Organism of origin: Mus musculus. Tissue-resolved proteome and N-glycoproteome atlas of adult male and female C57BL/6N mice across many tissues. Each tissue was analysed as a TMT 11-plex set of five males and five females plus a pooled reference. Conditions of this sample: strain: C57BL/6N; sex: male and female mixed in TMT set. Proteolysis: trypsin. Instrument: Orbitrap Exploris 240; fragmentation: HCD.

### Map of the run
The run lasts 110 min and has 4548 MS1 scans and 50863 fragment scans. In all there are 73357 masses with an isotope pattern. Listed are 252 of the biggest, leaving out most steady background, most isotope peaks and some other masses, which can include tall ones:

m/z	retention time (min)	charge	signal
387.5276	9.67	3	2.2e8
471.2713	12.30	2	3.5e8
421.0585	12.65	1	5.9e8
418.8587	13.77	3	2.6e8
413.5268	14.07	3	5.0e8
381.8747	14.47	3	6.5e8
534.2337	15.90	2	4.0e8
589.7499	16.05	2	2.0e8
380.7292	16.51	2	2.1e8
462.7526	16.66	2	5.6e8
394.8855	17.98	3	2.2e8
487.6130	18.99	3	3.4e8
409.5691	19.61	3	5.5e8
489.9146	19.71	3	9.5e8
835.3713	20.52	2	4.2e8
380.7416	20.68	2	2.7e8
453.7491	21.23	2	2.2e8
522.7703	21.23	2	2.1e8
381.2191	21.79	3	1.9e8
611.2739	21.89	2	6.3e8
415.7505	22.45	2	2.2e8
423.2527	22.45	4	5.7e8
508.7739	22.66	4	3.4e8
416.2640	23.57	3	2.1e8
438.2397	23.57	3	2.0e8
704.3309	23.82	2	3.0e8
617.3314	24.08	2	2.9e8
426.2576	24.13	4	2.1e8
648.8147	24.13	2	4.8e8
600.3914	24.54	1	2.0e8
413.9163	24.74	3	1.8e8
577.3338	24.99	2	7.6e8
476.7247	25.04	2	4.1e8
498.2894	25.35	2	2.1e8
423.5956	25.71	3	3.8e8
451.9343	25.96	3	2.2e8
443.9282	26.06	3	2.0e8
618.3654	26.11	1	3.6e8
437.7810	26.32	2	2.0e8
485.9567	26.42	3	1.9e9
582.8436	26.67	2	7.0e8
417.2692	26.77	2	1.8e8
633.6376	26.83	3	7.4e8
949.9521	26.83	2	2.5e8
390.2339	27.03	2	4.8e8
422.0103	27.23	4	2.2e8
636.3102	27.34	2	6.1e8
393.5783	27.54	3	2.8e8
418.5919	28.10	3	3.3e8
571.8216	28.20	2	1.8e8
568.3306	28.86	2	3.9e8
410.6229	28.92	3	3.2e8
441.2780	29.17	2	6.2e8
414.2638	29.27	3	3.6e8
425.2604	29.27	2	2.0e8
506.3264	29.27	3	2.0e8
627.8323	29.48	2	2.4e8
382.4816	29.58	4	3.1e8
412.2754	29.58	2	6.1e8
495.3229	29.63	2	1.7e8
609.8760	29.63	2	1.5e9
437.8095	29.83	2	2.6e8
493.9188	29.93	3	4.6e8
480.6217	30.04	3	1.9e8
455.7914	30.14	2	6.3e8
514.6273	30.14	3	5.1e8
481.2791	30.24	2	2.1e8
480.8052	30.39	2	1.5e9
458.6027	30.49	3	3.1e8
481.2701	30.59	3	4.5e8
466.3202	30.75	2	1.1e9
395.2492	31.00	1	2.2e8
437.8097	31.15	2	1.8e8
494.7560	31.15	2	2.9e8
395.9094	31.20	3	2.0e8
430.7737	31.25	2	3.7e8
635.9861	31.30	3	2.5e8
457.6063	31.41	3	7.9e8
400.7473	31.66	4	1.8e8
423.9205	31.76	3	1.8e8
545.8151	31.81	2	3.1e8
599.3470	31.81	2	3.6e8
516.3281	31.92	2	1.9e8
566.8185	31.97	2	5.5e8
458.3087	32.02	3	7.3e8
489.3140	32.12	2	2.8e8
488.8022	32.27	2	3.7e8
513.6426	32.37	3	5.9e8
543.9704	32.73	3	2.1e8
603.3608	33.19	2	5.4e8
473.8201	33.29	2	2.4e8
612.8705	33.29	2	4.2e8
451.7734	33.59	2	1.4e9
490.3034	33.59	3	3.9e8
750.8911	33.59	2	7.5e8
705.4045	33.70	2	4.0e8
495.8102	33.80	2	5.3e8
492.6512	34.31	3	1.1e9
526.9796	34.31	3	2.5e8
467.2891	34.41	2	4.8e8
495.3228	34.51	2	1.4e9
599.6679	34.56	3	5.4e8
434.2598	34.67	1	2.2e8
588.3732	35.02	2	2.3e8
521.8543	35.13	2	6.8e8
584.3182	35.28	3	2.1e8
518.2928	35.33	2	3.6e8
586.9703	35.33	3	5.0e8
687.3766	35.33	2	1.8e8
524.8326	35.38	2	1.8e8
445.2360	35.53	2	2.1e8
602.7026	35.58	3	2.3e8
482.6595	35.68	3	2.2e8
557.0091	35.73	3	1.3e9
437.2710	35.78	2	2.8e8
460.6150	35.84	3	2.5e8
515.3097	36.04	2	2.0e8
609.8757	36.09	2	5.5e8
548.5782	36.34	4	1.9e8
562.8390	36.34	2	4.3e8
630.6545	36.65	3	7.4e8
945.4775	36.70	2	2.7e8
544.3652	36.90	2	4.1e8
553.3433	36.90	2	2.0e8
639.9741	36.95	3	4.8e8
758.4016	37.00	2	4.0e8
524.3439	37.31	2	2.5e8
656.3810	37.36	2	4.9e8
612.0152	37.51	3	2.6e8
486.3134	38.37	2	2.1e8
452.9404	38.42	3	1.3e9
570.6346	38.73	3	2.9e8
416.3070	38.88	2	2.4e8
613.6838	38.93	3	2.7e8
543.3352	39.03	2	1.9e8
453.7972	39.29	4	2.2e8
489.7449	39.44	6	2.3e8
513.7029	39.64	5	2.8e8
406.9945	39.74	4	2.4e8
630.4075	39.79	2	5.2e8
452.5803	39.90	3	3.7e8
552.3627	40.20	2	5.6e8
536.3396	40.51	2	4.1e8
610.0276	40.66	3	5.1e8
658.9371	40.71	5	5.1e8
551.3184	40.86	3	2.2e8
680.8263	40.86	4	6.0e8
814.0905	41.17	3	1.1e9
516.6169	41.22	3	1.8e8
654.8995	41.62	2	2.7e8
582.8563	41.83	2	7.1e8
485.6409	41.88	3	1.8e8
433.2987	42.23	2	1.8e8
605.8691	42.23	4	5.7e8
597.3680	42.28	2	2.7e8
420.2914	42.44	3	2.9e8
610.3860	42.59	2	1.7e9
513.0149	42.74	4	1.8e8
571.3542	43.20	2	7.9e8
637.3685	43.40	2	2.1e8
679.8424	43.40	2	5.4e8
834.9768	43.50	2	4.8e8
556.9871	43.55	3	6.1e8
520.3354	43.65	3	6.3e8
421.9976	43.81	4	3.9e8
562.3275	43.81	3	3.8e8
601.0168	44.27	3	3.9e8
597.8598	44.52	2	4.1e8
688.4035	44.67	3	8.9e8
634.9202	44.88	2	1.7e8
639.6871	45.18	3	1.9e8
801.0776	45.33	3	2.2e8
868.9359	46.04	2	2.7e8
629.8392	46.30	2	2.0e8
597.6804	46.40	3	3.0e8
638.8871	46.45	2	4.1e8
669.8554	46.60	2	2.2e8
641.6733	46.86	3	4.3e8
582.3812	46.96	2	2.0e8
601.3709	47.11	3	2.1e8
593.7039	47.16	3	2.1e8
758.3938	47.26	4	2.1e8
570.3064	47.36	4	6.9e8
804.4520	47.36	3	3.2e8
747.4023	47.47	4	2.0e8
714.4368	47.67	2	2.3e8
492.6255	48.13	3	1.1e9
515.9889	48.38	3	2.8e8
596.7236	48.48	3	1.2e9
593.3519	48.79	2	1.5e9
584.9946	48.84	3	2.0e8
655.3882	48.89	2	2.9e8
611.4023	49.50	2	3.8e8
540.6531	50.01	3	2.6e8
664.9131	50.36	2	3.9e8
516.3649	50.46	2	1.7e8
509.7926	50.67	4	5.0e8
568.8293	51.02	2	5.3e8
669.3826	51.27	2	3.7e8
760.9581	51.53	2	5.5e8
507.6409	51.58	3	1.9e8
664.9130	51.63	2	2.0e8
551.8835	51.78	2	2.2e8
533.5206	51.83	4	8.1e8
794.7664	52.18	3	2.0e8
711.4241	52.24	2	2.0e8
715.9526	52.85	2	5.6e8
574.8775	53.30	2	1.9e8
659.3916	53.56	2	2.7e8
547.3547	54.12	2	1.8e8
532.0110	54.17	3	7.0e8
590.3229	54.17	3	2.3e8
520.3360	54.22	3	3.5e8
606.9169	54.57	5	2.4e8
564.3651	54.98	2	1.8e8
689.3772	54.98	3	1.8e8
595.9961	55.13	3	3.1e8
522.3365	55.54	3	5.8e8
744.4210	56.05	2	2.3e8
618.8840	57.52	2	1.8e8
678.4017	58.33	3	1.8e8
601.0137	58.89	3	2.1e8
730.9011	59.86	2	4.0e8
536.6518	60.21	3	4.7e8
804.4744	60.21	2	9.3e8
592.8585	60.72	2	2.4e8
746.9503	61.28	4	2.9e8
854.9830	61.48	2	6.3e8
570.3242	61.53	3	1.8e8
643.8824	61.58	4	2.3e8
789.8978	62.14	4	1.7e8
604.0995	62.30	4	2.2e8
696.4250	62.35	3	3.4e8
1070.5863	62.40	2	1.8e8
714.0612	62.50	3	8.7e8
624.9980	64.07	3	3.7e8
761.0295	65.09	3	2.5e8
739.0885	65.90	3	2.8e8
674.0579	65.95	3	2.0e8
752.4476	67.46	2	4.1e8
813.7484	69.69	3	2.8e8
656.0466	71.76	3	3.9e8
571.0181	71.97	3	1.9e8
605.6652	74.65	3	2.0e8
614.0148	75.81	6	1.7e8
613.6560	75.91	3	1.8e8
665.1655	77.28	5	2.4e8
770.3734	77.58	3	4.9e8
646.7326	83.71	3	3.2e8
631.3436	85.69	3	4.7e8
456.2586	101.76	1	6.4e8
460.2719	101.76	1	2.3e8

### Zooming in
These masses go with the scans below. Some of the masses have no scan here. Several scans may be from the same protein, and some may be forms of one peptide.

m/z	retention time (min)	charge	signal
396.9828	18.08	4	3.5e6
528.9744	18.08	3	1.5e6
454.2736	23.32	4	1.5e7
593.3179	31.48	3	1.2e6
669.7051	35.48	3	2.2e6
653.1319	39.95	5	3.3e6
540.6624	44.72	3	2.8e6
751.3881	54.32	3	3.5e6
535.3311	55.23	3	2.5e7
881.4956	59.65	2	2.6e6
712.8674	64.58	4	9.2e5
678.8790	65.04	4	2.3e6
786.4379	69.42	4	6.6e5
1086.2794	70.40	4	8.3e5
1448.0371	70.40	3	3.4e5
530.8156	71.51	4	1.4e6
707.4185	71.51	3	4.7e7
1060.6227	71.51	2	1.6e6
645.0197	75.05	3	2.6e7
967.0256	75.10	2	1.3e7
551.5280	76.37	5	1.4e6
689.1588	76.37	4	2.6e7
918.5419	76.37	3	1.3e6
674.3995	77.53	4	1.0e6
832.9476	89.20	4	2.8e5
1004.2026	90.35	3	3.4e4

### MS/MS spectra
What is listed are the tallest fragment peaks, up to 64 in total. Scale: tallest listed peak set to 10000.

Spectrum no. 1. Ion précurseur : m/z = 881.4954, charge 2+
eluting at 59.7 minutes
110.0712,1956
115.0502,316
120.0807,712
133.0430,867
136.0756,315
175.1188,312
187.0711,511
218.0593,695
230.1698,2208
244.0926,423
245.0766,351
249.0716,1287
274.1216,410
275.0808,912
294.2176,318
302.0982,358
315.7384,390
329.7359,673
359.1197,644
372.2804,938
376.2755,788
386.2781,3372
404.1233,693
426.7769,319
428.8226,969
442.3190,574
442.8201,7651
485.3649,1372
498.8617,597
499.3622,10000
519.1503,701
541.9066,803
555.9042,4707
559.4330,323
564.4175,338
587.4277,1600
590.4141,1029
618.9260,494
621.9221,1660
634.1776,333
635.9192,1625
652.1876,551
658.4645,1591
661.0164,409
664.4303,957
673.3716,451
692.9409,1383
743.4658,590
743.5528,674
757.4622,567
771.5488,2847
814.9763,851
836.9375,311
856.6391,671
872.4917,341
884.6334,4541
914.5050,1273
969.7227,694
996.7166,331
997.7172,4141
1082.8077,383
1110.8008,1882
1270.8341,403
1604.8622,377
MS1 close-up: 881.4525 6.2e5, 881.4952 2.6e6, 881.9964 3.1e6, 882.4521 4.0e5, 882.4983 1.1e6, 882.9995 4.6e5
Top hit: (tmt)-K(tmt)ALLLLC(cam)GGEDD (confident)
From: Annexin A5 (Anxa5, P48036)
Identified fragments: 133.0430 (imm(C(cam))); 230.1698 (tag ion); 244.0926 (internal GGE); 249.0716 (y2); 275.0808 (internal C(cam)GG); 302.0982 (internal GED); 359.1197 (internal GGED); 404.1233 (internal C(cam)GGE); 555.9042 (b6(2+)); 559.4330 (a1); 587.4277 (b1); 634.1776 (y6-18); 635.9192 (b7(2+)); 652.1876 (y6); 658.4645 (b2); 664.4303 (b8(2+)); 692.9409 (b9(2+)); 743.5528 (a3); 757.4622 (b10(2+)); 771.5488 (b3); 814.9763 (b11(2+)); 856.6391 (a4); 872.4917 (precursor-18(2+)); 884.6334 (b4); 969.7227 (a5); 997.7172 (b5); 1082.8077 (a6); 1110.8008 (b6); 1270.8341 (b7)

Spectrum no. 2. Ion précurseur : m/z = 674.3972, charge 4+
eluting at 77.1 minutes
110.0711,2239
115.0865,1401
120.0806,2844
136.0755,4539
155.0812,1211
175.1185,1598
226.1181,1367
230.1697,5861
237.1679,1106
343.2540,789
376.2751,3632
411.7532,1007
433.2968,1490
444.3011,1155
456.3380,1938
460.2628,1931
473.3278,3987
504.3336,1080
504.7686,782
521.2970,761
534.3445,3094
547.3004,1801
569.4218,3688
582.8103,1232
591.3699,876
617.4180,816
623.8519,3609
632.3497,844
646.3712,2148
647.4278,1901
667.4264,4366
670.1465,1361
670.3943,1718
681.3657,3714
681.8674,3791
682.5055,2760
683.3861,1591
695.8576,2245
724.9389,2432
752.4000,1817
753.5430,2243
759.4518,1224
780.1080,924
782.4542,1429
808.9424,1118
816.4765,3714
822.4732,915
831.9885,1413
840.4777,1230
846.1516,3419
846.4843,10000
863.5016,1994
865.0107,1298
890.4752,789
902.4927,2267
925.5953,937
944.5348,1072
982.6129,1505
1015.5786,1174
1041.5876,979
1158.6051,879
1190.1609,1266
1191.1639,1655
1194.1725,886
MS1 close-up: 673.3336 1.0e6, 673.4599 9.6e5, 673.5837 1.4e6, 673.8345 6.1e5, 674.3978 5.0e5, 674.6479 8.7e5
Top hit: (tmt)-TLFGRDLVDDLK(tmt)SELTGK(tmt) (confident)
From: Annexin A5 (Anxa5, P48036)
Identified fragments: 120.0806 (imm(F)); 230.1697 (tag ion); 376.2751 (y1); 433.2968 (y2); 444.3011 (b2); 460.2628 (b6(2+)); 534.3445 (y3); 591.3699 (b3); 623.8519 (b9(2+)); 647.4278 (y4); 667.4264 (y8(2+)); 681.3657 (b10(2+)); 681.8674 (b10(2+) M+1); 683.3861 (b14(3+)); 724.9389 (y9(2+)); 782.4542 (y10(2+)); 831.9885 (y11(2+)); 863.5016 (y6); 902.4927 (b6-17); 1015.5786 (b7-17)

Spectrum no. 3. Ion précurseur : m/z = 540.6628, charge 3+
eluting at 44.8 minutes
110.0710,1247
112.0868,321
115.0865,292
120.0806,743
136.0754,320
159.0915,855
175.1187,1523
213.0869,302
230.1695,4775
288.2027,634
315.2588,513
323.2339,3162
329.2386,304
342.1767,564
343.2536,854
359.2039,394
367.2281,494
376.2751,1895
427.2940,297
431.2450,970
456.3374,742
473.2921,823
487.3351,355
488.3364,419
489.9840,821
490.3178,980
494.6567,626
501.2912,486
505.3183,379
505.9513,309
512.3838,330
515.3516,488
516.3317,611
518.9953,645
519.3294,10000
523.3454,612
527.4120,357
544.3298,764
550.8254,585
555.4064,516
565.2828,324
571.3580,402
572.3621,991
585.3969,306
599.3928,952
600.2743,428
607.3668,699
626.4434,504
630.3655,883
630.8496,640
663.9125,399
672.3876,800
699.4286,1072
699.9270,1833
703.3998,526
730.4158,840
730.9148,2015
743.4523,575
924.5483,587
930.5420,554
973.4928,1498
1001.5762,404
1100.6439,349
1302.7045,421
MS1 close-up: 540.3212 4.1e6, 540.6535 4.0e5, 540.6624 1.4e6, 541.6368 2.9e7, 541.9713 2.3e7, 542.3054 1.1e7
Top hit: (tmt)-LIVAM(ox)MK(tmt)PSR (tentative); or (tmt)-LIVAMM(ox)K(tmt)PSR (doubtful)
These differ only in where the modification sits.
From: Annexin A5 (Anxa5, P48036)
Identified fragments for the leading candidate: 112.0868 (imm(R-17)); 175.1187 (y1); 230.1695 (tag ion); 315.2588 (a1); 342.1767 (y3-17); 343.2536 (b1); 359.2039 (y3); 456.3374 (b2); 519.3294 (precursor-64(3+)); 527.4120 (a3); 555.4064 (b3); 626.4434 (b4); 630.3655 (y9-18(2+)); 630.8496 (y9-17(2+)); 699.4286 (y4-17); 930.5420 (y6-64); 1001.5762 (y7-64); 1100.6439 (y8-64)

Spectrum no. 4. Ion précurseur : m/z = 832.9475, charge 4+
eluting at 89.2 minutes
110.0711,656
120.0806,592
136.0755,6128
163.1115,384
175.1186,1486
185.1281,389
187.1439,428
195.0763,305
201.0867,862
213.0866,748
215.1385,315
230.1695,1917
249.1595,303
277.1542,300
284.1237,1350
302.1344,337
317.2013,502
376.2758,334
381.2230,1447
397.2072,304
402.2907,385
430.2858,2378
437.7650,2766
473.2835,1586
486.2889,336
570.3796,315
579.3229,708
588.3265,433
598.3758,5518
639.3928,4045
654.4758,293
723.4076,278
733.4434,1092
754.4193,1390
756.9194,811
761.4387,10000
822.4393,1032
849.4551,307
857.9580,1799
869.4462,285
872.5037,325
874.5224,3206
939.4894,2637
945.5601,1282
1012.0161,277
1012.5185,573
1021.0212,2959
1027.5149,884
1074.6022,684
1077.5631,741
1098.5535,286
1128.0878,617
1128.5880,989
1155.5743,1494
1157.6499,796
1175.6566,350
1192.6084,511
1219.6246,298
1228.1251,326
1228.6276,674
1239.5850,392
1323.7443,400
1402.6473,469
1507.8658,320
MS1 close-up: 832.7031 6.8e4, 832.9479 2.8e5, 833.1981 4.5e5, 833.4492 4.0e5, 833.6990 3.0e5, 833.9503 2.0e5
Top hit: (tmt)-SIPAYLAETLYYAMK(tmt)GAGTDDHTLIR (confident)
From: Annexin A5 (Anxa5, P48036)
Identified fragments: 110.0711 (imm(H)); 136.0755 (imm(Y)); 175.1186 (y1); 185.1281 (internal LA); 187.1439 (internal TL-28); 201.0867 (internal AE); 215.1385 (internal TL); 230.1695 (tag ion); 249.1595 (internal YL-28); 277.1542 (internal YL); 284.1237 (internal AET-18); 302.1344 (internal AET); 317.2013 (b1); 402.2907 (a2); 430.2858 (b2); 570.3796 (a4); 598.3758 (b4); 639.3928 (y5); 723.4076 (internal YAMK(tmt)); 733.4434 (a5); 754.4193 (y6); 756.9194 (y12(2+)); 761.4387 (b5); 822.4393 (y13(2+)); 857.9580 (y14(2+)); 869.4462 (y7); 874.5224 (b6); 939.4894 (y15(2+)); 945.5601 (b7); 1012.0161 (y16-18(2+)); 1012.5185 (y16-18(2+) M+1); 1021.0212 (y16(2+)); 1027.5149 (y9); 1074.6022 (b8); 1077.5631 (y17(2+)); 1098.5535 (y10); 1128.0878 (y18(2+)); 1128.5880 (y18(2+) M+1); 1155.5743 (y11); 1175.6566 (b9); 1192.6084 (y19(2+)); 1228.1251 (y20(2+)); 1228.6276 (y20(2+) M+1)

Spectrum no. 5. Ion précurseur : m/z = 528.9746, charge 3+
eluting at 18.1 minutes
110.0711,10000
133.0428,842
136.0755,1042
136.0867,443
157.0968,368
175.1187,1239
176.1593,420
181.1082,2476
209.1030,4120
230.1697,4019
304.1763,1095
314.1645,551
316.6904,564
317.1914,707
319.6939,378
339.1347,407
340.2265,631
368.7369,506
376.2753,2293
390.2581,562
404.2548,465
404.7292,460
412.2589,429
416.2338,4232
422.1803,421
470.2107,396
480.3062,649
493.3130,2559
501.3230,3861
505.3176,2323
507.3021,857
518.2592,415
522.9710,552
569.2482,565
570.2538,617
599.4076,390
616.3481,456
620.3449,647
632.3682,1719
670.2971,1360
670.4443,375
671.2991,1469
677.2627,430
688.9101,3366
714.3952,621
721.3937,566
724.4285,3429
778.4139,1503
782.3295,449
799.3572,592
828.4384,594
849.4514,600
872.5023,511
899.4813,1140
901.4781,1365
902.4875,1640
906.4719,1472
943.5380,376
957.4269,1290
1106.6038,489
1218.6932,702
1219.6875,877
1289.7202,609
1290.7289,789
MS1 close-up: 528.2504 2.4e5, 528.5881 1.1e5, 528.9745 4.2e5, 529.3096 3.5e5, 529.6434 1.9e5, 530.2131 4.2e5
Top hit: HALK(tmt)GAGTDEK(tmt) (confident)
From: Annexin A5 (Anxa5, P48036)
Identified fragments: 110.0711 (imm(H)); 181.1082 (a2); 209.1030 (b2); 230.1697 (tag ion); 304.1763 (b3-18); 340.2265 (b4(2+)); 368.7369 (b5(2+)); 376.2753 (y1); 404.2548 (b6(2+)); 505.3176 (y2); 522.9710 (precursor-18(3+)); 599.4076 (internal ALK(tmt)G); 620.3449 (y3); 632.3682 (y8(2+)); 688.9101 (y9(2+)); 721.3937 (y4); 724.4285 (y10(2+)); 778.4139 (y5); 849.4514 (y6); 906.4719 (y7)

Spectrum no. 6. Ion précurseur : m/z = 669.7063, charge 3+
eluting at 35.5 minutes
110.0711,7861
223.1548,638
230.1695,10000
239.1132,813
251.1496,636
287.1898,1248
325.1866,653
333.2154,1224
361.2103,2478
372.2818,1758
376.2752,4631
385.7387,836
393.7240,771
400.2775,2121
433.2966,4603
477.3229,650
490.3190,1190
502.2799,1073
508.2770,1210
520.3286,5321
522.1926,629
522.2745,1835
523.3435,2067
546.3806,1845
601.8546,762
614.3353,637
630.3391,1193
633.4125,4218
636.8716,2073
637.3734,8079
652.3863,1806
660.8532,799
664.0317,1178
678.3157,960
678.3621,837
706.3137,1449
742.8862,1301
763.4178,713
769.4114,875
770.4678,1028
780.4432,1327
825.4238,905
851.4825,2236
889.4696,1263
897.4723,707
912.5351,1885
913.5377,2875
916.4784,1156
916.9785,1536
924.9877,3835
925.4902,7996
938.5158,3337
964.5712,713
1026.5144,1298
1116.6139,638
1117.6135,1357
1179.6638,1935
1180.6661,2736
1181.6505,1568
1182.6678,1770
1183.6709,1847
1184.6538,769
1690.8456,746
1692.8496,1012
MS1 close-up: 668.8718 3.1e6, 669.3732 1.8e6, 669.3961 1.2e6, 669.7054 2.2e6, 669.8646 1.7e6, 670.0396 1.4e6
Top hit: (tmt)-SNAQRQEIAQEFK(tmt) (confident)
From: Annexin A5 (Anxa5, P48036)
Identified fragments: 230.1695 (tag ion); 376.2752 (y1); 393.7240 (b5(2+)); 502.2799 (b3); 522.2745 (b7(2+)); 523.3435 (y2); 614.3353 (b9(2+)); 630.3391 (b4); 652.3863 (y3); 664.0317 (precursor-17(3+)); 678.3621 (b10(2+)); 742.8862 (b11(2+)); 763.4178 (y4-17); 769.4114 (b5-17); 780.4432 (y4); 851.4825 (y5); 897.4723 (b6-17); 964.5712 (y6); 1026.5144 (b7-17)

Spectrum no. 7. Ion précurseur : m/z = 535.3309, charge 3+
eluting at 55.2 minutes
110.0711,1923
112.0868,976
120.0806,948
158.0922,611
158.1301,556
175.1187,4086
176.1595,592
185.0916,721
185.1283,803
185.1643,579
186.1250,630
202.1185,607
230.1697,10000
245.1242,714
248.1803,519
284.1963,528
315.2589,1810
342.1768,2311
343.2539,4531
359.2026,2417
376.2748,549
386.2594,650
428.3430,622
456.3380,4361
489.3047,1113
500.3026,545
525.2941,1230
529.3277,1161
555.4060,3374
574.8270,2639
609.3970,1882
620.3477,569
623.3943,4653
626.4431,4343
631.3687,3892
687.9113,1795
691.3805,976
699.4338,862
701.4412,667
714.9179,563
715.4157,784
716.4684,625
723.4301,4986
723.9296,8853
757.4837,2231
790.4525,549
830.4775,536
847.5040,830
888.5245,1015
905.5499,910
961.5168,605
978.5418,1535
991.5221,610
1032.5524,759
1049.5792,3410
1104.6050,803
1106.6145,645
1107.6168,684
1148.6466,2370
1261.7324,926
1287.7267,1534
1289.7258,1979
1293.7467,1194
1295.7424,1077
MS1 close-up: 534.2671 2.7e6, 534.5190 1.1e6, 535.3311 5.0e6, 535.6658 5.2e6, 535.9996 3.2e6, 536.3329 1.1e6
Top hit: (tmt)-LIVAMMK(tmt)PSR (confident)
From: Annexin A5 (Anxa5, P48036)
Identified fragments: 112.0868 (imm(R-17)); 158.0922 (y1-17); 175.1187 (y1); 185.0916 (internal PS); 230.1697 (tag ion); 245.1242 (y2-17); 284.1963 (internal IVA); 315.2589 (a1); 342.1768 (y3-17); 343.2539 (b1); 359.2026 (y3); 428.3430 (a2); 456.3380 (b2); 489.3047 (internal MK(tmt)); 525.2941 (y7(2+)); 529.3277 (precursor-18(3+)); 555.4060 (b3); 574.8270 (y8(2+)); 620.3477 (internal MMK(tmt)); 623.3943 (b7(2+)); 626.4431 (b4); 631.3687 (y9(2+)); 691.3805 (internal AMMK(tmt)); 699.4338 (y4-17); 757.4837 (b5); 830.4775 (y5-17); 847.5040 (y5); 888.5245 (b6); 961.5168 (y6-17); 978.5418 (y6); 1032.5524 (y7-17); 1049.5792 (y7); 1148.6466 (y8); 1261.7324 (y9)

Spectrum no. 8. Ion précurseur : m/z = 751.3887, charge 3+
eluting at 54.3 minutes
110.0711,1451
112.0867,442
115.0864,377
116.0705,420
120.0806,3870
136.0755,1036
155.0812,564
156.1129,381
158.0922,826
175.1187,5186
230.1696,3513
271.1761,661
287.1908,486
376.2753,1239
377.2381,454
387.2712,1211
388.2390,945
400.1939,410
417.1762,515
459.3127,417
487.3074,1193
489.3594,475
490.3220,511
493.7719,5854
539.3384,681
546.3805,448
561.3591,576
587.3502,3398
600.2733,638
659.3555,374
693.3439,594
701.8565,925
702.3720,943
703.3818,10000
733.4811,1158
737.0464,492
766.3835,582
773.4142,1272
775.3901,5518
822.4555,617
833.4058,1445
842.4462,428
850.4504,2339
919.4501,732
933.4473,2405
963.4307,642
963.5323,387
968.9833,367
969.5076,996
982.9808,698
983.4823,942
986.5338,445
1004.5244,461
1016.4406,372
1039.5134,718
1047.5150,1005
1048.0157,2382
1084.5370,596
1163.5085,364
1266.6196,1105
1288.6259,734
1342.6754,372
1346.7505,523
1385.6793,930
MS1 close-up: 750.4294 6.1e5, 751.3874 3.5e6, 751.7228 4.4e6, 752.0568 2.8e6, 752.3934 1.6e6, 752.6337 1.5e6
Top hit: (tmt)-GTVTDFPGFDGRADAEVLR (confident)
From: Annexin A5 (Anxa5, P48036)
Identified fragments: 112.0867 (imm(R-17)); 120.0806 (imm(F)); 155.0812 (internal PG); 158.0922 (y1-17); 175.1187 (y1); 230.1696 (tag ion); 271.1761 (y2-17); 287.1908 (b1); 387.2712 (y3); 388.2390 (b2); 400.1939 (internal DGRA); 417.1762 (internal DFPG); 459.3127 (a3); 487.3074 (b3); 493.7719 (y9(2+)); 587.3502 (y5); 693.3439 (y13-17(2+)); 701.8565 (y13(2+)); 702.3720 (y6); 703.3818 (b5); 766.3835 (y14-18(2+)); 773.4142 (y7); 775.3901 (y14(2+)); 822.4555 (a6); 833.4058 (b14(2+)); 850.4504 (b6); 933.4473 (b16(2+)); 969.5076 (y9-17); 982.9808 (b17(2+)); 983.4823 (y18(2+)); 986.5338 (y9); 1004.5244 (b8); 1039.5134 (b18(2+)); 1084.5370 (y10-17); 1266.6196 (b10); 1288.6259 (y12-17); 1385.6793 (y13-17)

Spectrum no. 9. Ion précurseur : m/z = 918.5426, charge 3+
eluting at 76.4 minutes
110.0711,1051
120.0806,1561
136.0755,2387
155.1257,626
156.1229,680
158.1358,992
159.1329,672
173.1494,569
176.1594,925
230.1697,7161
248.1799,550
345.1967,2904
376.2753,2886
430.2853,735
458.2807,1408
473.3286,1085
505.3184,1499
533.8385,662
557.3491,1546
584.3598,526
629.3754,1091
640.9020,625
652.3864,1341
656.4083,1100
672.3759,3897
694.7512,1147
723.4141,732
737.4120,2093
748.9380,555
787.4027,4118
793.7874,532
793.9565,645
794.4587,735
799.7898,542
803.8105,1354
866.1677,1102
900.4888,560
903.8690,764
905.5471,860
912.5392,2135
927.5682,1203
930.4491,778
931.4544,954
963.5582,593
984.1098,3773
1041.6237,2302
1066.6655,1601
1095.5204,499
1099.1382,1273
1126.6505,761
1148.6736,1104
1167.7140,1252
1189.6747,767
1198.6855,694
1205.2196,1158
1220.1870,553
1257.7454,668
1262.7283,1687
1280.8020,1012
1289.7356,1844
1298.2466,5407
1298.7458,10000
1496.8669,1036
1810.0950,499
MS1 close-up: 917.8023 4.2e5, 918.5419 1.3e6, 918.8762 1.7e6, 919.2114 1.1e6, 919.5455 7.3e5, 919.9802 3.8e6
Top hit: (tmt)-DLVDDLK(tmt)SELTGK(tmt)FEK(tmt) (confident)
From: Annexin A5 (Anxa5, P48036)
Identified fragments: 120.0806 (imm(F)); 230.1697 (tag ion); 345.1967 (b1); 376.2753 (y1); 430.2853 (a2); 458.2807 (b2); 505.3184 (y2); 533.8385 (y5(2+)); 557.3491 (b3); 584.3598 (y6(2+)); 629.3754 (b7(2+)); 640.9020 (y7(2+)); 652.3864 (y3); 672.3759 (b4); 737.4120 (b9(2+)); 748.9380 (y9(2+)); 787.4027 (b5); 793.9565 (b10(2+)); 794.4587 (b10(2+) M+1); 803.8105 (y15(3+)); 900.4888 (b6); 912.5392 (precursor-18(3+)); 927.5682 (y10(2+)); 984.1098 (y11(2+)); 1041.6237 (y12(2+)); 1066.6655 (y5); 1099.1382 (y13(2+)); 1148.6736 (y14(2+)); 1167.7140 (y6); 1189.6747 (b15(2+)); 1205.2196 (y15(2+)); 1257.7454 (b7); 1280.8020 (y7); 1496.8669 (y9)

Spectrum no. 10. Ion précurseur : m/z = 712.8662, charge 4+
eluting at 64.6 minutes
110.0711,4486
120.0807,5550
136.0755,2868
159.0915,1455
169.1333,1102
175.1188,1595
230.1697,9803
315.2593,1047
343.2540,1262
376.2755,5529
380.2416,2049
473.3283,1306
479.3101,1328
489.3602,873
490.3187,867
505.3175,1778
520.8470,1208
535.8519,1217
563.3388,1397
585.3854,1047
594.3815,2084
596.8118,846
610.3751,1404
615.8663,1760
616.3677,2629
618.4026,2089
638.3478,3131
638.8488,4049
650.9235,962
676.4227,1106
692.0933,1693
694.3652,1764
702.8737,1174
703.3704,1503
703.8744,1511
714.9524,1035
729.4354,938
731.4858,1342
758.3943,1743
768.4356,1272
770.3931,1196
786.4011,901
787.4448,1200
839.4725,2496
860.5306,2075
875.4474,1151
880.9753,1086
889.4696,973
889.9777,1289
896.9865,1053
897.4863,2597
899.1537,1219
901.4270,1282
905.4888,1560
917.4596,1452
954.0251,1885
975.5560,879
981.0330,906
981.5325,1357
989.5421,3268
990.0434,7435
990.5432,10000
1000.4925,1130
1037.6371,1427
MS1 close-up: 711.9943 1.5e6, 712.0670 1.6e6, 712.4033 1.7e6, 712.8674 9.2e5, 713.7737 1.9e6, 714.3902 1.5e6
Top hit: (tmt)-TILDDLRTDDQFSVVDFNHNVR (fairly confident)
From: Inter-alpha-trypsin inhibitor heavy chain H2 (Itih2, Q61703)
Identified fragments: 110.0711 (imm(H)); 120.0807 (imm(F)); 175.1188 (y1); 230.1697 (tag ion); 694.3652 (b10(2+)); 758.3943 (b11(2+)); 786.4011 (y6); 787.4448 (b5); 875.4474 (b13(2+)); 901.4270 (y7); 1000.4925 (y8)

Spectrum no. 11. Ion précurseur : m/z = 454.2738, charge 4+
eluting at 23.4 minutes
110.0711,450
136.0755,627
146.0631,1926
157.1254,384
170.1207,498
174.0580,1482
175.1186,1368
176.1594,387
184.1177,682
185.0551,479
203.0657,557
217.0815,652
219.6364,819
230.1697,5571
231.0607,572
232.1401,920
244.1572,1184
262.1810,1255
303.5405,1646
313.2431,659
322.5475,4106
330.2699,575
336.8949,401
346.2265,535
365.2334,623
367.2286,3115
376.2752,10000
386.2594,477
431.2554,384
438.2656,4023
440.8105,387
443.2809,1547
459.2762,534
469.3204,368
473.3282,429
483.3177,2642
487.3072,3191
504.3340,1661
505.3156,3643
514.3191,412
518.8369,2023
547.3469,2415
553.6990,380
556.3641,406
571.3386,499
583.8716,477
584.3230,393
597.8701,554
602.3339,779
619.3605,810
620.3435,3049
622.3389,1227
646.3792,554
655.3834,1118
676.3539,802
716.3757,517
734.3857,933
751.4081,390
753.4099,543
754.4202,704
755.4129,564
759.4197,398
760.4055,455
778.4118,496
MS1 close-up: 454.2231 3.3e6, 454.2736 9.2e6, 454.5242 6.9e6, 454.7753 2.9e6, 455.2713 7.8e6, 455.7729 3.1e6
Against scan 5, this peptide measures about 229.16 Da heavier. Shared peaks include that scan's y1, y2, y3 and y5. Moved by the same mass, divided by the ion's charge: that scan's b2 to 438.2656, b5(2+) to 483.3177, b6(2+) to 518.8369.
Top hit: (tmt)-HALK(tmt)GAGTDEK(tmt) (confident)
From: Annexin A5 (Anxa5, P48036)
Identified fragments: 110.0711 (imm(H)); 184.1177 (b1(2+)); 217.0815 (internal TD); 219.6364 (b2(2+)); 230.1697 (tag ion); 244.1572 (y2-18(2+)); 303.5405 (b4(3+)); 322.5475 (b5(3+)); 346.2265 (b6(3+)); 365.2334 (b7(3+)); 367.2286 (b1); 376.2752 (y1); 438.2656 (b2); 483.3177 (b5(2+)); 487.3072 (y2-18); 505.3156 (y2); 518.8369 (b6(2+)); 547.3469 (b7(2+)); 597.8701 (b8(2+)); 602.3339 (y3-18); 620.3435 (y3); 646.3792 (b9-18(2+)); 655.3834 (b9(2+)); 760.4055 (y5-18); 778.4118 (y5)

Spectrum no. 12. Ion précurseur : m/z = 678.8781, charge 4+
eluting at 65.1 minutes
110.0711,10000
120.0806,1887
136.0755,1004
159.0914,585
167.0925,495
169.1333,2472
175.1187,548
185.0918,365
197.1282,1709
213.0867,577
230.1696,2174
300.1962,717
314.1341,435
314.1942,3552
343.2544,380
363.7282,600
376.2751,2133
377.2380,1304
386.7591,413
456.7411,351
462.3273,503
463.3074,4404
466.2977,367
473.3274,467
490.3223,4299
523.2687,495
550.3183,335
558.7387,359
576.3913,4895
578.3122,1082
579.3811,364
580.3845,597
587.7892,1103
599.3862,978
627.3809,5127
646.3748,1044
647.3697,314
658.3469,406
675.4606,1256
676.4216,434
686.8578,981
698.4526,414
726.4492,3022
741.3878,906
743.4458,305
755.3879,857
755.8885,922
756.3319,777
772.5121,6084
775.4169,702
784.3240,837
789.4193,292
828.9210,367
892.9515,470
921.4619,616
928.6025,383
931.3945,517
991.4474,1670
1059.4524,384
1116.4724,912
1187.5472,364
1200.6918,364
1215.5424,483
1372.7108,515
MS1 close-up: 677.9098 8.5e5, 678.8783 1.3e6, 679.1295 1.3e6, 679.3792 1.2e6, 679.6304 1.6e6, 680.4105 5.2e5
Top hit: (tmt)-FLHVPDTFEGHFQGVPVISK(tmt) (confident)
From: Inter-alpha-trypsin inhibitor heavy chain H2 (Itih2, Q61703)
Identified fragments: 110.0711 (imm(H)); 120.0806 (imm(F)); 169.1333 (internal VP-28); 185.0918 (internal PD-28); 197.1282 (internal VP); 213.0867 (internal PD); 230.1696 (tag ion); 314.1341 (internal PDT); 314.1942 (b3(2+)); 363.7282 (b4(2+)); 376.2751 (y1); 377.2380 (b1); 386.7591 (y5(2+)); 462.3273 (a2); 463.3074 (y2); 490.3223 (b2); 576.3913 (y3); 599.3862 (a3); 627.3809 (b3); 658.3469 (b9(2+)); 675.4606 (y4); 686.8578 (b10(2+)); 698.4526 (a4); 726.4492 (b4); 755.3879 (b11(2+)); 755.8885 (b11(2+) M+1); 772.5121 (y5); 828.9210 (b12(2+)); 892.9515 (b13(2+)); 921.4619 (b14(2+)); 928.6025 (y7); 1372.7108 (b10)

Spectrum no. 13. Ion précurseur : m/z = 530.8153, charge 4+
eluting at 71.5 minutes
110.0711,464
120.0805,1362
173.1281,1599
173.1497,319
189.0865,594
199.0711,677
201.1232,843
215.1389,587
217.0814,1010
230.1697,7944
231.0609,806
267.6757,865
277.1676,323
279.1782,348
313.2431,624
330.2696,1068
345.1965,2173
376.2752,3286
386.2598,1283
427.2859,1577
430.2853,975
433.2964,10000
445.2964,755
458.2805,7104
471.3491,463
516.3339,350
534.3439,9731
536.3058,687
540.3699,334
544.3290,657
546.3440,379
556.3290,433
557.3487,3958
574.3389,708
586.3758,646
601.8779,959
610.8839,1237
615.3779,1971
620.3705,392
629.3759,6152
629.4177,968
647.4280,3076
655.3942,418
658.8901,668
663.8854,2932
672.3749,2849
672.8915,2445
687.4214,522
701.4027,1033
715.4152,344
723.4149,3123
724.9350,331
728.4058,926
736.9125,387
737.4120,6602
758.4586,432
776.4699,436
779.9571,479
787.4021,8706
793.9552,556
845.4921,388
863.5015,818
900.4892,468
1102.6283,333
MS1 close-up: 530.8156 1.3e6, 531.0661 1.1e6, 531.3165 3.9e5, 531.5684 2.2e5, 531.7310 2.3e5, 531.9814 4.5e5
Against scan 2, the neutral mass is about 574.33 Da lighter. The peaks in common include that scan's y1, y2, y3, y4, y6 and y9(2+).
Top hit: (tmt)-DLVDDLK(tmt)SELTGK(tmt) (confident)
From: Annexin A5 (Anxa5, P48036)
Identified fragments: 189.0865 (internal SE-28); 199.0711 (internal SE-18); 215.1389 (internal LT); 217.0814 (internal SE); 230.1697 (tag ion); 231.0609 (internal DD); 267.6757 (y3(2+)); 345.1965 (b1); 376.2752 (y1); 427.2859 (internal K(tmt)S-18); 430.2853 (a2); 433.2964 (y2); 445.2964 (internal K(tmt)S); 458.2805 (b2); 471.3491 (internal LK(tmt)); 516.3339 (y3-18); 534.3439 (y3); 556.3290 (internal K(tmt)SE-18); 557.3487 (b3); 574.3389 (internal K(tmt)SE); 586.3758 (internal DLK(tmt)); 601.8779 (y7-18(2+)); 610.8839 (y7(2+)); 620.3705 (b7-18(2+)); 629.3759 (b7(2+)); 629.4177 (y4-18); 647.4280 (y4); 663.8854 (b8-18(2+)); 672.3749 (b4); 672.8915 (b8(2+)); 687.4214 (internal LK(tmt)SE); 701.4027 (internal DDLK(tmt)); 724.9350 (y9(2+)); 728.4058 (b9-18(2+)); 737.4120 (b9(2+)); 758.4586 (y5-18); 776.4699 (y5); 787.4021 (b5); 793.9552 (b10(2+)); 845.4921 (y6-18); 863.5015 (y6); 900.4892 (b6)

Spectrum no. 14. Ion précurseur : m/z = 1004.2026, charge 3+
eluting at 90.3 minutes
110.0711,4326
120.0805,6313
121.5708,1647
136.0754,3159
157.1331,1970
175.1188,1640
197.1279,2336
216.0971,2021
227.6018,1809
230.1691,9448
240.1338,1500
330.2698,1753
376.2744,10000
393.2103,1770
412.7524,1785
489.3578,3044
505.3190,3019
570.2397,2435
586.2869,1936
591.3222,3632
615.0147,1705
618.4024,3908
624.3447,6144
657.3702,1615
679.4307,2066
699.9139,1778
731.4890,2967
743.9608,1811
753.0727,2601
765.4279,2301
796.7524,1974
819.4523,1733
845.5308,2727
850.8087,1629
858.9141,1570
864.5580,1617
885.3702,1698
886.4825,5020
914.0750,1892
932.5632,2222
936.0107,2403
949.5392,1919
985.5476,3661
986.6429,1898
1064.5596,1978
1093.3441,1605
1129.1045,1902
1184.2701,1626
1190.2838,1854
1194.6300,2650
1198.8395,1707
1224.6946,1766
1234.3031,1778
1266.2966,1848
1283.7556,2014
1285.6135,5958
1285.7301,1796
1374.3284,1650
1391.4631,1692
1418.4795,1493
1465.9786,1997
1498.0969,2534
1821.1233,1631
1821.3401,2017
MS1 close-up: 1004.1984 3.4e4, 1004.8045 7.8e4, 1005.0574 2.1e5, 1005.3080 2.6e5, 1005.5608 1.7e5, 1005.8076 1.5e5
Top hit: (tmt)-MVYSTC(cam)SLNPVEDEAVIAALLEK(tmt) (fairly confident)
From: RNA cytosine C(5)-methyltransferase NSUN2 (Nsun2, Q1HFZ0)
Identified fragments: 136.0754 (imm(Y)); 230.1691 (tag ion); 376.2744 (y1); 505.3190 (y2); 570.2397 (internal PVEDE); 618.4024 (y3); 731.4890 (y4); 765.4279 (y12(2+)); 796.7524 (y20(3+)); 986.6429 (y7); 1194.6300 (y20(2+)); 1285.6135 (b9)

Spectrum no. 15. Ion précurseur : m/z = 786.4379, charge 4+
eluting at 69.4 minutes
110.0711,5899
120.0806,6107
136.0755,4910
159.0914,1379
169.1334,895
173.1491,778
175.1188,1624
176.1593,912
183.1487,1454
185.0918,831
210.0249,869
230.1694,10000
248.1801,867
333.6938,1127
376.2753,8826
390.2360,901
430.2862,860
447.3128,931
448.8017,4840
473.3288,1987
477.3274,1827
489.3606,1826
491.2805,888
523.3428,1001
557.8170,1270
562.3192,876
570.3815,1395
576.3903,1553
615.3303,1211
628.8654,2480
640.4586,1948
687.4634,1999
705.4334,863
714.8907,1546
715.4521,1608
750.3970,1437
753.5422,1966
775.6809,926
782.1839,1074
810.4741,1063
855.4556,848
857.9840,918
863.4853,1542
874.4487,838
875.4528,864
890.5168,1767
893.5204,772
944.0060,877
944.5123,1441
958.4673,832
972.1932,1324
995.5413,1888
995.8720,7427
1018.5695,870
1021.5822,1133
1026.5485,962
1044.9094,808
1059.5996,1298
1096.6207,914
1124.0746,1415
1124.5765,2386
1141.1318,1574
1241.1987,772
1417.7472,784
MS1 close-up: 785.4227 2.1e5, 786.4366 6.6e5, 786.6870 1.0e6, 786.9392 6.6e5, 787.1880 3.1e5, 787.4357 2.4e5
Top hit: (tmt)-NFATSLYSMIK(tmt)GDTSGDYK(tmt)K(tmt) (confident)
From: Annexin A5 (Anxa5, P48036)
Identified fragments: 120.0806 (imm(F)); 136.0755 (imm(Y)); 230.1694 (tag ion); 376.2753 (y1); 448.8017 (y3(2+)); 491.2805 (b2); 562.3192 (b3); 628.8654 (y7(2+)); 714.8907 (y9(2+)); 750.3970 (b5); 782.1839 (precursor-17(4+)); 857.9840 (b11(2+)); 863.4853 (b6); 893.5204 (y10(2+)); 944.0060 (b13(2+)); 944.5123 (b13(2+) M+1); 1026.5485 (b7); 1124.0746 (b17(2+)); 1124.5765 (b17(2+) M+1)

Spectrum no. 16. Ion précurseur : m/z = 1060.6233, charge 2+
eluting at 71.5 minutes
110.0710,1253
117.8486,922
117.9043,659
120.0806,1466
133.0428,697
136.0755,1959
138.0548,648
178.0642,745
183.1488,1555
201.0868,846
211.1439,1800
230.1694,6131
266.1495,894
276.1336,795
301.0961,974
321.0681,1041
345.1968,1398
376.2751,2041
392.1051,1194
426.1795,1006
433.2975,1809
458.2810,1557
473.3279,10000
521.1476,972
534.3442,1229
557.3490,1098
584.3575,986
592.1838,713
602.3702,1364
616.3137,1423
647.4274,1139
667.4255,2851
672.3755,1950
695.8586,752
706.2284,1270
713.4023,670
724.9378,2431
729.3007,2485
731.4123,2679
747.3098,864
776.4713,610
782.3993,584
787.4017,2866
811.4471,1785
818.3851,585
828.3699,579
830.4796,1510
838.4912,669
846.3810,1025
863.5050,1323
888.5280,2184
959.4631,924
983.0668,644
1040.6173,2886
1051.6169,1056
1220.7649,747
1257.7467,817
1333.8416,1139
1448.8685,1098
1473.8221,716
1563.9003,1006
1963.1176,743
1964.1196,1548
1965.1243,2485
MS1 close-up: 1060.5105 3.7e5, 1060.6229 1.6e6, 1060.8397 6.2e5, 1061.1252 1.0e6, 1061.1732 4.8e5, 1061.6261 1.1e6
The same neutral mass as scan 13, at another charge and at about the same time. Shared peaks include scan 13's b5, y1, y2, y3, y4, y5, y6 and y9(2+).
Top hit: (tmt)-DLVDDLK(tmt)SELTGK(tmt) (confident)
From: Annexin A5 (Anxa5, P48036)
Identified fragments: 230.1694 (tag ion); 345.1968 (b1); 376.2751 (y1); 433.2975 (y2); 458.2810 (b2); 534.3442 (y3); 557.3490 (b3); 602.3702 (y7-17(2+)); 647.4274 (y4); 667.4255 (y8(2+)); 672.3755 (b4); 724.9378 (y9(2+)); 776.4713 (y5); 787.4017 (b5); 863.5050 (y6); 888.5280 (y12(2+)); 1051.6169 (precursor-18(2+)); 1220.7649 (y7); 1257.7467 (b7); 1333.8416 (y8); 1448.8685 (y9); 1473.8221 (b9); 1563.9003 (y10)

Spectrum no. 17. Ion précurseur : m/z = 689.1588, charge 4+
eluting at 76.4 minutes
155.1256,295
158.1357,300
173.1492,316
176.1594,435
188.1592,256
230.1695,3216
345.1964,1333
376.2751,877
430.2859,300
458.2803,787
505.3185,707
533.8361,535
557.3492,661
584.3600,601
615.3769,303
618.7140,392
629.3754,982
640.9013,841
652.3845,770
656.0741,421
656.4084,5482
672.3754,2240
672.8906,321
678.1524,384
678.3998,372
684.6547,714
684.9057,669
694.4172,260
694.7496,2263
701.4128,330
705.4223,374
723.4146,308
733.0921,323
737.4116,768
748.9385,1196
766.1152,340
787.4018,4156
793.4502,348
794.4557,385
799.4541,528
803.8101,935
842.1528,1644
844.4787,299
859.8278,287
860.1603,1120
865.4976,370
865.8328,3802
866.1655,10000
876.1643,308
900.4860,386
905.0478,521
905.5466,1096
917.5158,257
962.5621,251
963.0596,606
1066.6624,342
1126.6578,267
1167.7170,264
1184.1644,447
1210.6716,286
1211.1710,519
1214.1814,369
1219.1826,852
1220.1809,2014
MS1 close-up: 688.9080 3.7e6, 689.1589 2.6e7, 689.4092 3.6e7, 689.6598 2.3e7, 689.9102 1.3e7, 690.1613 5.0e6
The same neutral mass as scan 9, at another charge and at about the same time. Recurring here: that scan's y3, y5, y5(2+), y6, y6(2+), y7(2+), y9(2+) and y15(3+).
Top hit: (tmt)-DLVDDLK(tmt)SELTGK(tmt)FEK(tmt) (confident)
From: Annexin A5 (Anxa5, P48036)
Identified fragments: 230.1695 (tag ion); 345.1964 (b1); 376.2751 (y1); 430.2859 (a2); 458.2803 (b2); 505.3185 (y2); 533.8361 (y5(2+)); 557.3492 (b3); 584.3600 (y6(2+)); 618.7140 (y10(3+)); 629.3754 (b7(2+)); 640.9013 (y7(2+)); 652.3845 (y3); 656.4084 (y11(3+)); 672.3754 (b4); 672.8906 (b8(2+)); 684.6547 (precursor-18(4+)); 684.9057 (precursor-17(4+)); 694.7496 (y12(3+)); 701.4128 (b13(3+)); 705.4223 (y8(2+)); 733.0921 (y13(3+)); 737.4116 (b9(2+)); 748.9385 (y9(2+)); 766.1152 (y14(3+)); 787.4018 (b5); 793.4502 (b15(3+)); 803.8101 (y15(3+)); 844.4787 (b11(2+)); 900.4860 (b6); 1066.6624 (y5); 1167.7170 (y6)

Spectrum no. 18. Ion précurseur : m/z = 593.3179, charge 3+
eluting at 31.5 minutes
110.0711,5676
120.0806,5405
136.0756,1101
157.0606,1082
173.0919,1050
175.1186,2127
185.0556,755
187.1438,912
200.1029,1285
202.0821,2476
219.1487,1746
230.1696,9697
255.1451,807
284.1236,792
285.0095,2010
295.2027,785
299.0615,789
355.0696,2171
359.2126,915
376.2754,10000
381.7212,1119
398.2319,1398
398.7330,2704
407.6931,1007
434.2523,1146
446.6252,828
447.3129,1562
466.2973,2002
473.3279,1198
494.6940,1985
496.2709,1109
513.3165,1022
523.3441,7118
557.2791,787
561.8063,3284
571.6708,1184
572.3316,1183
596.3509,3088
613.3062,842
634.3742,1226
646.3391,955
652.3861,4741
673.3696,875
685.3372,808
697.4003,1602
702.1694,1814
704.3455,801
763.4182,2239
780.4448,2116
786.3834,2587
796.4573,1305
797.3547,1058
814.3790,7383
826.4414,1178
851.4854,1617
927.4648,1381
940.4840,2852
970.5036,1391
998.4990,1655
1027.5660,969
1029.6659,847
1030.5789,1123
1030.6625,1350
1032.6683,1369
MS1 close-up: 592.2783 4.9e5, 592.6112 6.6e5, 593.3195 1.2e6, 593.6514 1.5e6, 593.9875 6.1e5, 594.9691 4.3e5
Against scan 6, this peptide measures about 229.17 Da lighter. Shared peaks include that scan's y1, y2, y3, y4 and y5. Moved by the same mass, divided by the ion's charge: that scan's b7(2+) to 407.6931.
Top hit: SNAQRQEIAQEFK(tmt) (confident)
From: Annexin A5 (Anxa5, P48036)
Identified fragments: 120.0806 (imm(F)); 185.0556 (b2-17); 200.1029 (internal AQ); 202.0821 (b2); 230.1696 (tag ion); 376.2754 (y1); 381.7212 (y4-18(2+)); 407.6931 (b7(2+)); 523.3441 (y2); 557.2791 (b5); 634.3742 (y3-18); 652.3861 (y3); 685.3372 (b6); 763.4182 (y4-17); 780.4448 (y4); 786.3834 (a7); 797.3547 (b7-17); 814.3790 (b7); 851.4854 (y5); 927.4648 (b8); 970.5036 (a9); 998.4990 (b9)

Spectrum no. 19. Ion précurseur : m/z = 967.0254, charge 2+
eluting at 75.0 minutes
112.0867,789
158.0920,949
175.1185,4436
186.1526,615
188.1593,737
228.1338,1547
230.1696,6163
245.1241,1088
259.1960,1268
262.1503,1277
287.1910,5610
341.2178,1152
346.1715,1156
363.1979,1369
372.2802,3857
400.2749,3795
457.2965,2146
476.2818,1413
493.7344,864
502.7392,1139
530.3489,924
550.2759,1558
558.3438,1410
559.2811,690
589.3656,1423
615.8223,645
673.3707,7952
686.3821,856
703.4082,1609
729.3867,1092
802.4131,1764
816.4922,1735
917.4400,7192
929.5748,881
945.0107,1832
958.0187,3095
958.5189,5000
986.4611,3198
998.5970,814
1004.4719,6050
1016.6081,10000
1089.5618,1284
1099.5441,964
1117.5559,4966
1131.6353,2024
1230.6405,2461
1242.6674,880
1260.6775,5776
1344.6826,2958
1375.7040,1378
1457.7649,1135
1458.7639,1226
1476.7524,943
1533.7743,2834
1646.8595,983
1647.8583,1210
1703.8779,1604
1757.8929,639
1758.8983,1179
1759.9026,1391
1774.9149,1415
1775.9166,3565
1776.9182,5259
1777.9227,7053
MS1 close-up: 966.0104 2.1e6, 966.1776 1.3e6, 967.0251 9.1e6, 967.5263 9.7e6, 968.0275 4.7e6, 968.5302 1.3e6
Top hit: (tmt)-GLGTDEDSILNLLTSR (confident)
From: Annexin A5 (Anxa5, P48036)
Identified fragments: 112.0867 (imm(R-17)); 158.0920 (y1-17); 175.1185 (y1); 228.1338 (internal LN); 230.1696 (tag ion); 245.1241 (y2-17); 259.1960 (a1); 262.1503 (y2); 287.1910 (b1); 341.2178 (internal ILN); 346.1715 (y3-17); 363.1979 (y3); 372.2802 (a2); 400.2749 (b2); 457.2965 (b3); 476.2818 (y4); 530.3489 (a4); 558.3438 (b4); 589.3656 (y5); 673.3707 (b5); 686.3821 (y6-17); 703.4082 (y6); 802.4131 (b6); 816.4922 (y7); 917.4400 (b7); 929.5748 (y8); 958.0187 (precursor-18(2+)); 958.5189 (precursor-17(2+)); 986.4611 (b8-18); 998.5970 (y9-18); 1004.4719 (b8); 1016.6081 (y9); 1089.5618 (a9); 1099.5441 (b9-18); 1117.5559 (b9); 1131.6353 (y10); 1230.6405 (b10); 1242.6674 (y11-18); 1260.6775 (y11); 1344.6826 (b11); 1375.7040 (y12); 1457.7649 (b12); 1458.7639 (b12 M+1); 1476.7524 (y13); 1533.7743 (y14); 1646.8595 (y15); 1647.8583 (y15 M+1)

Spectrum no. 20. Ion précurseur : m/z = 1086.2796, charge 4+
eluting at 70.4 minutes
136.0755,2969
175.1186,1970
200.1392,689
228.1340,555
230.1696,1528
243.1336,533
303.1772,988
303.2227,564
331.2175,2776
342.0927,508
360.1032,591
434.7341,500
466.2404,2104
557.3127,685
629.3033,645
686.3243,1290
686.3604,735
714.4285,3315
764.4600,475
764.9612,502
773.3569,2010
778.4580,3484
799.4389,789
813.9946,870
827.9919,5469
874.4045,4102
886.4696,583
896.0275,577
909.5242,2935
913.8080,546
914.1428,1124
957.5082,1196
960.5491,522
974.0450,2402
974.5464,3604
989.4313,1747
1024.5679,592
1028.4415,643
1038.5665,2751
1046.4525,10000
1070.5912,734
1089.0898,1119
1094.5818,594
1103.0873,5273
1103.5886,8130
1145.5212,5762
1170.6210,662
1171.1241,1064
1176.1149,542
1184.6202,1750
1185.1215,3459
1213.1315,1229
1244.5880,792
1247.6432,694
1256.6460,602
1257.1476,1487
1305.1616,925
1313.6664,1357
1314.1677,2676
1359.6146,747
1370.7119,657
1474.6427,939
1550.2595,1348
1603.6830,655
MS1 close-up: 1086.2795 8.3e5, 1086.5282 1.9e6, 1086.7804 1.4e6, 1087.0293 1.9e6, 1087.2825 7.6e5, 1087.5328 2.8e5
Top hit: (tmt)-TPEELSAIK(tmt)QVYEEEYGSNLEDDVVGDTSGYYQR (confident)
From: Annexin A5 (Anxa5, P48036)
Identified fragments: 136.0755 (imm(Y)); 175.1186 (y1); 200.1392 (internal QV-28); 228.1340 (internal QV); 230.1696 (tag ion); 243.1336 (internal EL); 303.1772 (y2); 303.2227 (a1); 331.2175 (b1); 342.0927 (internal EDD-18); 360.1032 (internal EDD); 466.2404 (y3); 557.3127 (b3); 629.3033 (y4); 686.3243 (y5); 686.3604 (b4); 714.4285 (b9(2+)); 773.3569 (y6); 778.4580 (b10(2+)); 799.4389 (b5); 827.9919 (b11(2+)); 874.4045 (y7); 886.4696 (b6); 909.5242 (b12(2+)); 957.5082 (b7); 974.0450 (b13(2+)); 974.5464 (b13(2+) M+1); 989.4313 (y8); 1028.4415 (y9-18); 1038.5665 (b14(2+)); 1046.4525 (y9); 1070.5912 (b8); 1094.5818 (b15-17(2+)); 1103.0873 (b15(2+)); 1103.5886 (b15(2+) M+1); 1145.5212 (y10); 1176.1149 (b16-17(2+)); 1184.6202 (b16(2+)); 1185.1215 (b16(2+) M+1); 1213.1315 (b17(2+)); 1244.5880 (y11); 1247.6432 (b18-18(2+)); 1256.6460 (b18(2+)); 1257.1476 (b18(2+) M+1); 1305.1616 (b19-17(2+)); 1313.6664 (b19(2+)); 1314.1677 (b19(2+) M+1); 1359.6146 (y12); 1474.6427 (y13); 1603.6830 (y14)

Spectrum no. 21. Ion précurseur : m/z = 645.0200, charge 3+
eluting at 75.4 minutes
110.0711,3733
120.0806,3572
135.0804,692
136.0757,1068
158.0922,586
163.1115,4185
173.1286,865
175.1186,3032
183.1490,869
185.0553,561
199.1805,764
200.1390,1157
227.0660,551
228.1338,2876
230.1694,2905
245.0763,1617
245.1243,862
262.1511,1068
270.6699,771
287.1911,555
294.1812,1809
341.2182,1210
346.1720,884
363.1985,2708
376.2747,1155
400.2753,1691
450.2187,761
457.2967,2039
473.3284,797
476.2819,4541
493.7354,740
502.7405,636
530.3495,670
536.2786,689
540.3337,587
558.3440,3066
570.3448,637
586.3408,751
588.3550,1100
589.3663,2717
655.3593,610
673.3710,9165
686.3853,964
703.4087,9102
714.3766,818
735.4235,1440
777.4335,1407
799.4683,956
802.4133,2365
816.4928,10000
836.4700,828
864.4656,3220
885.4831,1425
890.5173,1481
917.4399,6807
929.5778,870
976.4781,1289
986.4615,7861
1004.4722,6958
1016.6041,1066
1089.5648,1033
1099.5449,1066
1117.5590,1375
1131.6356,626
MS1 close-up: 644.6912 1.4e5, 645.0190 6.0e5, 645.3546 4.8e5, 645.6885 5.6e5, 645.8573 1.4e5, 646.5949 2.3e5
The same neutral mass as scan 19, in a different charge state and at about the same time. The peaks in common include that scan's y3, y4, y5, y6, y7, y8, y9 and y10.
Top hit: (tmt)-GLGTDEDSILNLLTSR (confident)
From: Annexin A5 (Anxa5, P48036)
Identified fragments: 158.0922 (y1-17); 175.1186 (y1); 200.1390 (internal LN-28); 227.0660 (internal DE-18); 228.1338 (internal LN); 230.1694 (tag ion); 245.0763 (internal DE); 245.1243 (y2-17); 262.1511 (y2); 287.1911 (b1); 341.2182 (internal ILN); 346.1720 (y3-17); 363.1985 (y3); 400.2753 (b2); 457.2967 (b3); 476.2819 (y4); 530.3495 (a4); 540.3337 (b4-18); 558.3440 (b4); 589.3663 (y5); 655.3593 (b5-18); 673.3710 (b5); 686.3853 (y6-17); 703.4087 (y6); 799.4683 (y7-17); 802.4133 (b6); 816.4928 (y7); 917.4399 (b7); 929.5778 (y8); 976.4781 (a8); 986.4615 (b8-18); 1004.4722 (b8); 1016.6041 (y9); 1089.5648 (a9); 1099.5449 (b9-18); 1117.5590 (b9); 1131.6356 (y10)

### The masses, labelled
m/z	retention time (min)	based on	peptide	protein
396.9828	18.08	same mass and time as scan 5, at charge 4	HALK(tmt)GAGTDEK(tmt)	Anxa5
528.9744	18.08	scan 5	HALK(tmt)GAGTDEK(tmt)	Anxa5
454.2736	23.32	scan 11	(tmt)-HALK(tmt)GAGTDEK(tmt)	Anxa5
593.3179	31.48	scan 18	SNAQRQEIAQEFK(tmt)	Anxa5
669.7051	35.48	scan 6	(tmt)-SNAQRQEIAQEFK(tmt)	Anxa5
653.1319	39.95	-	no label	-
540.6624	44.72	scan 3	(tmt)-LIVAM(ox)MK(tmt)PSR (site uncertain)	Anxa5
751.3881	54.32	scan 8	(tmt)-GTVTDFPGFDGRADAEVLR	Anxa5
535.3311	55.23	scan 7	(tmt)-LIVAMMK(tmt)PSR	Anxa5
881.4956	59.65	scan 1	(tmt)-K(tmt)ALLLLC(cam)GGEDD	Anxa5
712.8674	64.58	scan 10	(tmt)-TILDDLRTDDQFSVVDFNHNVR	Itih2
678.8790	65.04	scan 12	(tmt)-FLHVPDTFEGHFQGVPVISK(tmt)	Itih2
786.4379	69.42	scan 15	(tmt)-NFATSLYSMIK(tmt)GDTSGDYK(tmt)K(tmt)	Anxa5
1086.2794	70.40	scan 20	(tmt)-TPEELSAIK(tmt)QVYEEEYGSNLEDDVVGDTSGYYQR	Anxa5
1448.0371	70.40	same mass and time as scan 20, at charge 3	(tmt)-TPEELSAIK(tmt)QVYEEEYGSNLEDDVVGDTSGYYQR	Anxa5
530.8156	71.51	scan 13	(tmt)-DLVDDLK(tmt)SELTGK(tmt)	Anxa5
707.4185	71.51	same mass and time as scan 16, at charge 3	(tmt)-DLVDDLK(tmt)SELTGK(tmt)	Anxa5
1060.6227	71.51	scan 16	(tmt)-DLVDDLK(tmt)SELTGK(tmt)	Anxa5
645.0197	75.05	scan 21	(tmt)-GLGTDEDSILNLLTSR	Anxa5
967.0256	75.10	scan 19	(tmt)-GLGTDEDSILNLLTSR	Anxa5
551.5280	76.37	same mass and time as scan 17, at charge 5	(tmt)-DLVDDLK(tmt)SELTGK(tmt)FEK(tmt)	Anxa5
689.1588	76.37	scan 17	(tmt)-DLVDDLK(tmt)SELTGK(tmt)FEK(tmt)	Anxa5
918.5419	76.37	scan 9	(tmt)-DLVDDLK(tmt)SELTGK(tmt)FEK(tmt)	Anxa5
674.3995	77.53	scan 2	(tmt)-TLFGRDLVDDLK(tmt)SELTGK(tmt)	Anxa5
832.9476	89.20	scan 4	(tmt)-SIPAYLAETLYYAMK(tmt)GAGTDDHTLIR	Anxa5
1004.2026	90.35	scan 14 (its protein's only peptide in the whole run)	(tmt)-MVYSTC(cam)SLNPVEDEAVIAALLEK(tmt)	Nsun2 (rests on one peptide)

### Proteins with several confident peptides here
- Scans 1, 2, 3, 4, 5, 6, 7, 8, 9, 11, 13, 15, 16, 17, 18, 19, 20 and 21: 12 peptides of Annexin A5 (Anxa5, P48036). These scans cover residues 5-23, 28-87, 96-106, 116-149, 244-269 and 289-319 of its 319 residues.
- Scans 10 and 12: 2 peptides of Inter-alpha-trypsin inhibitor heavy chain H2 (Itih2, Q61703). These scans cover residues 223-242 and 335-356 of its 946 residues.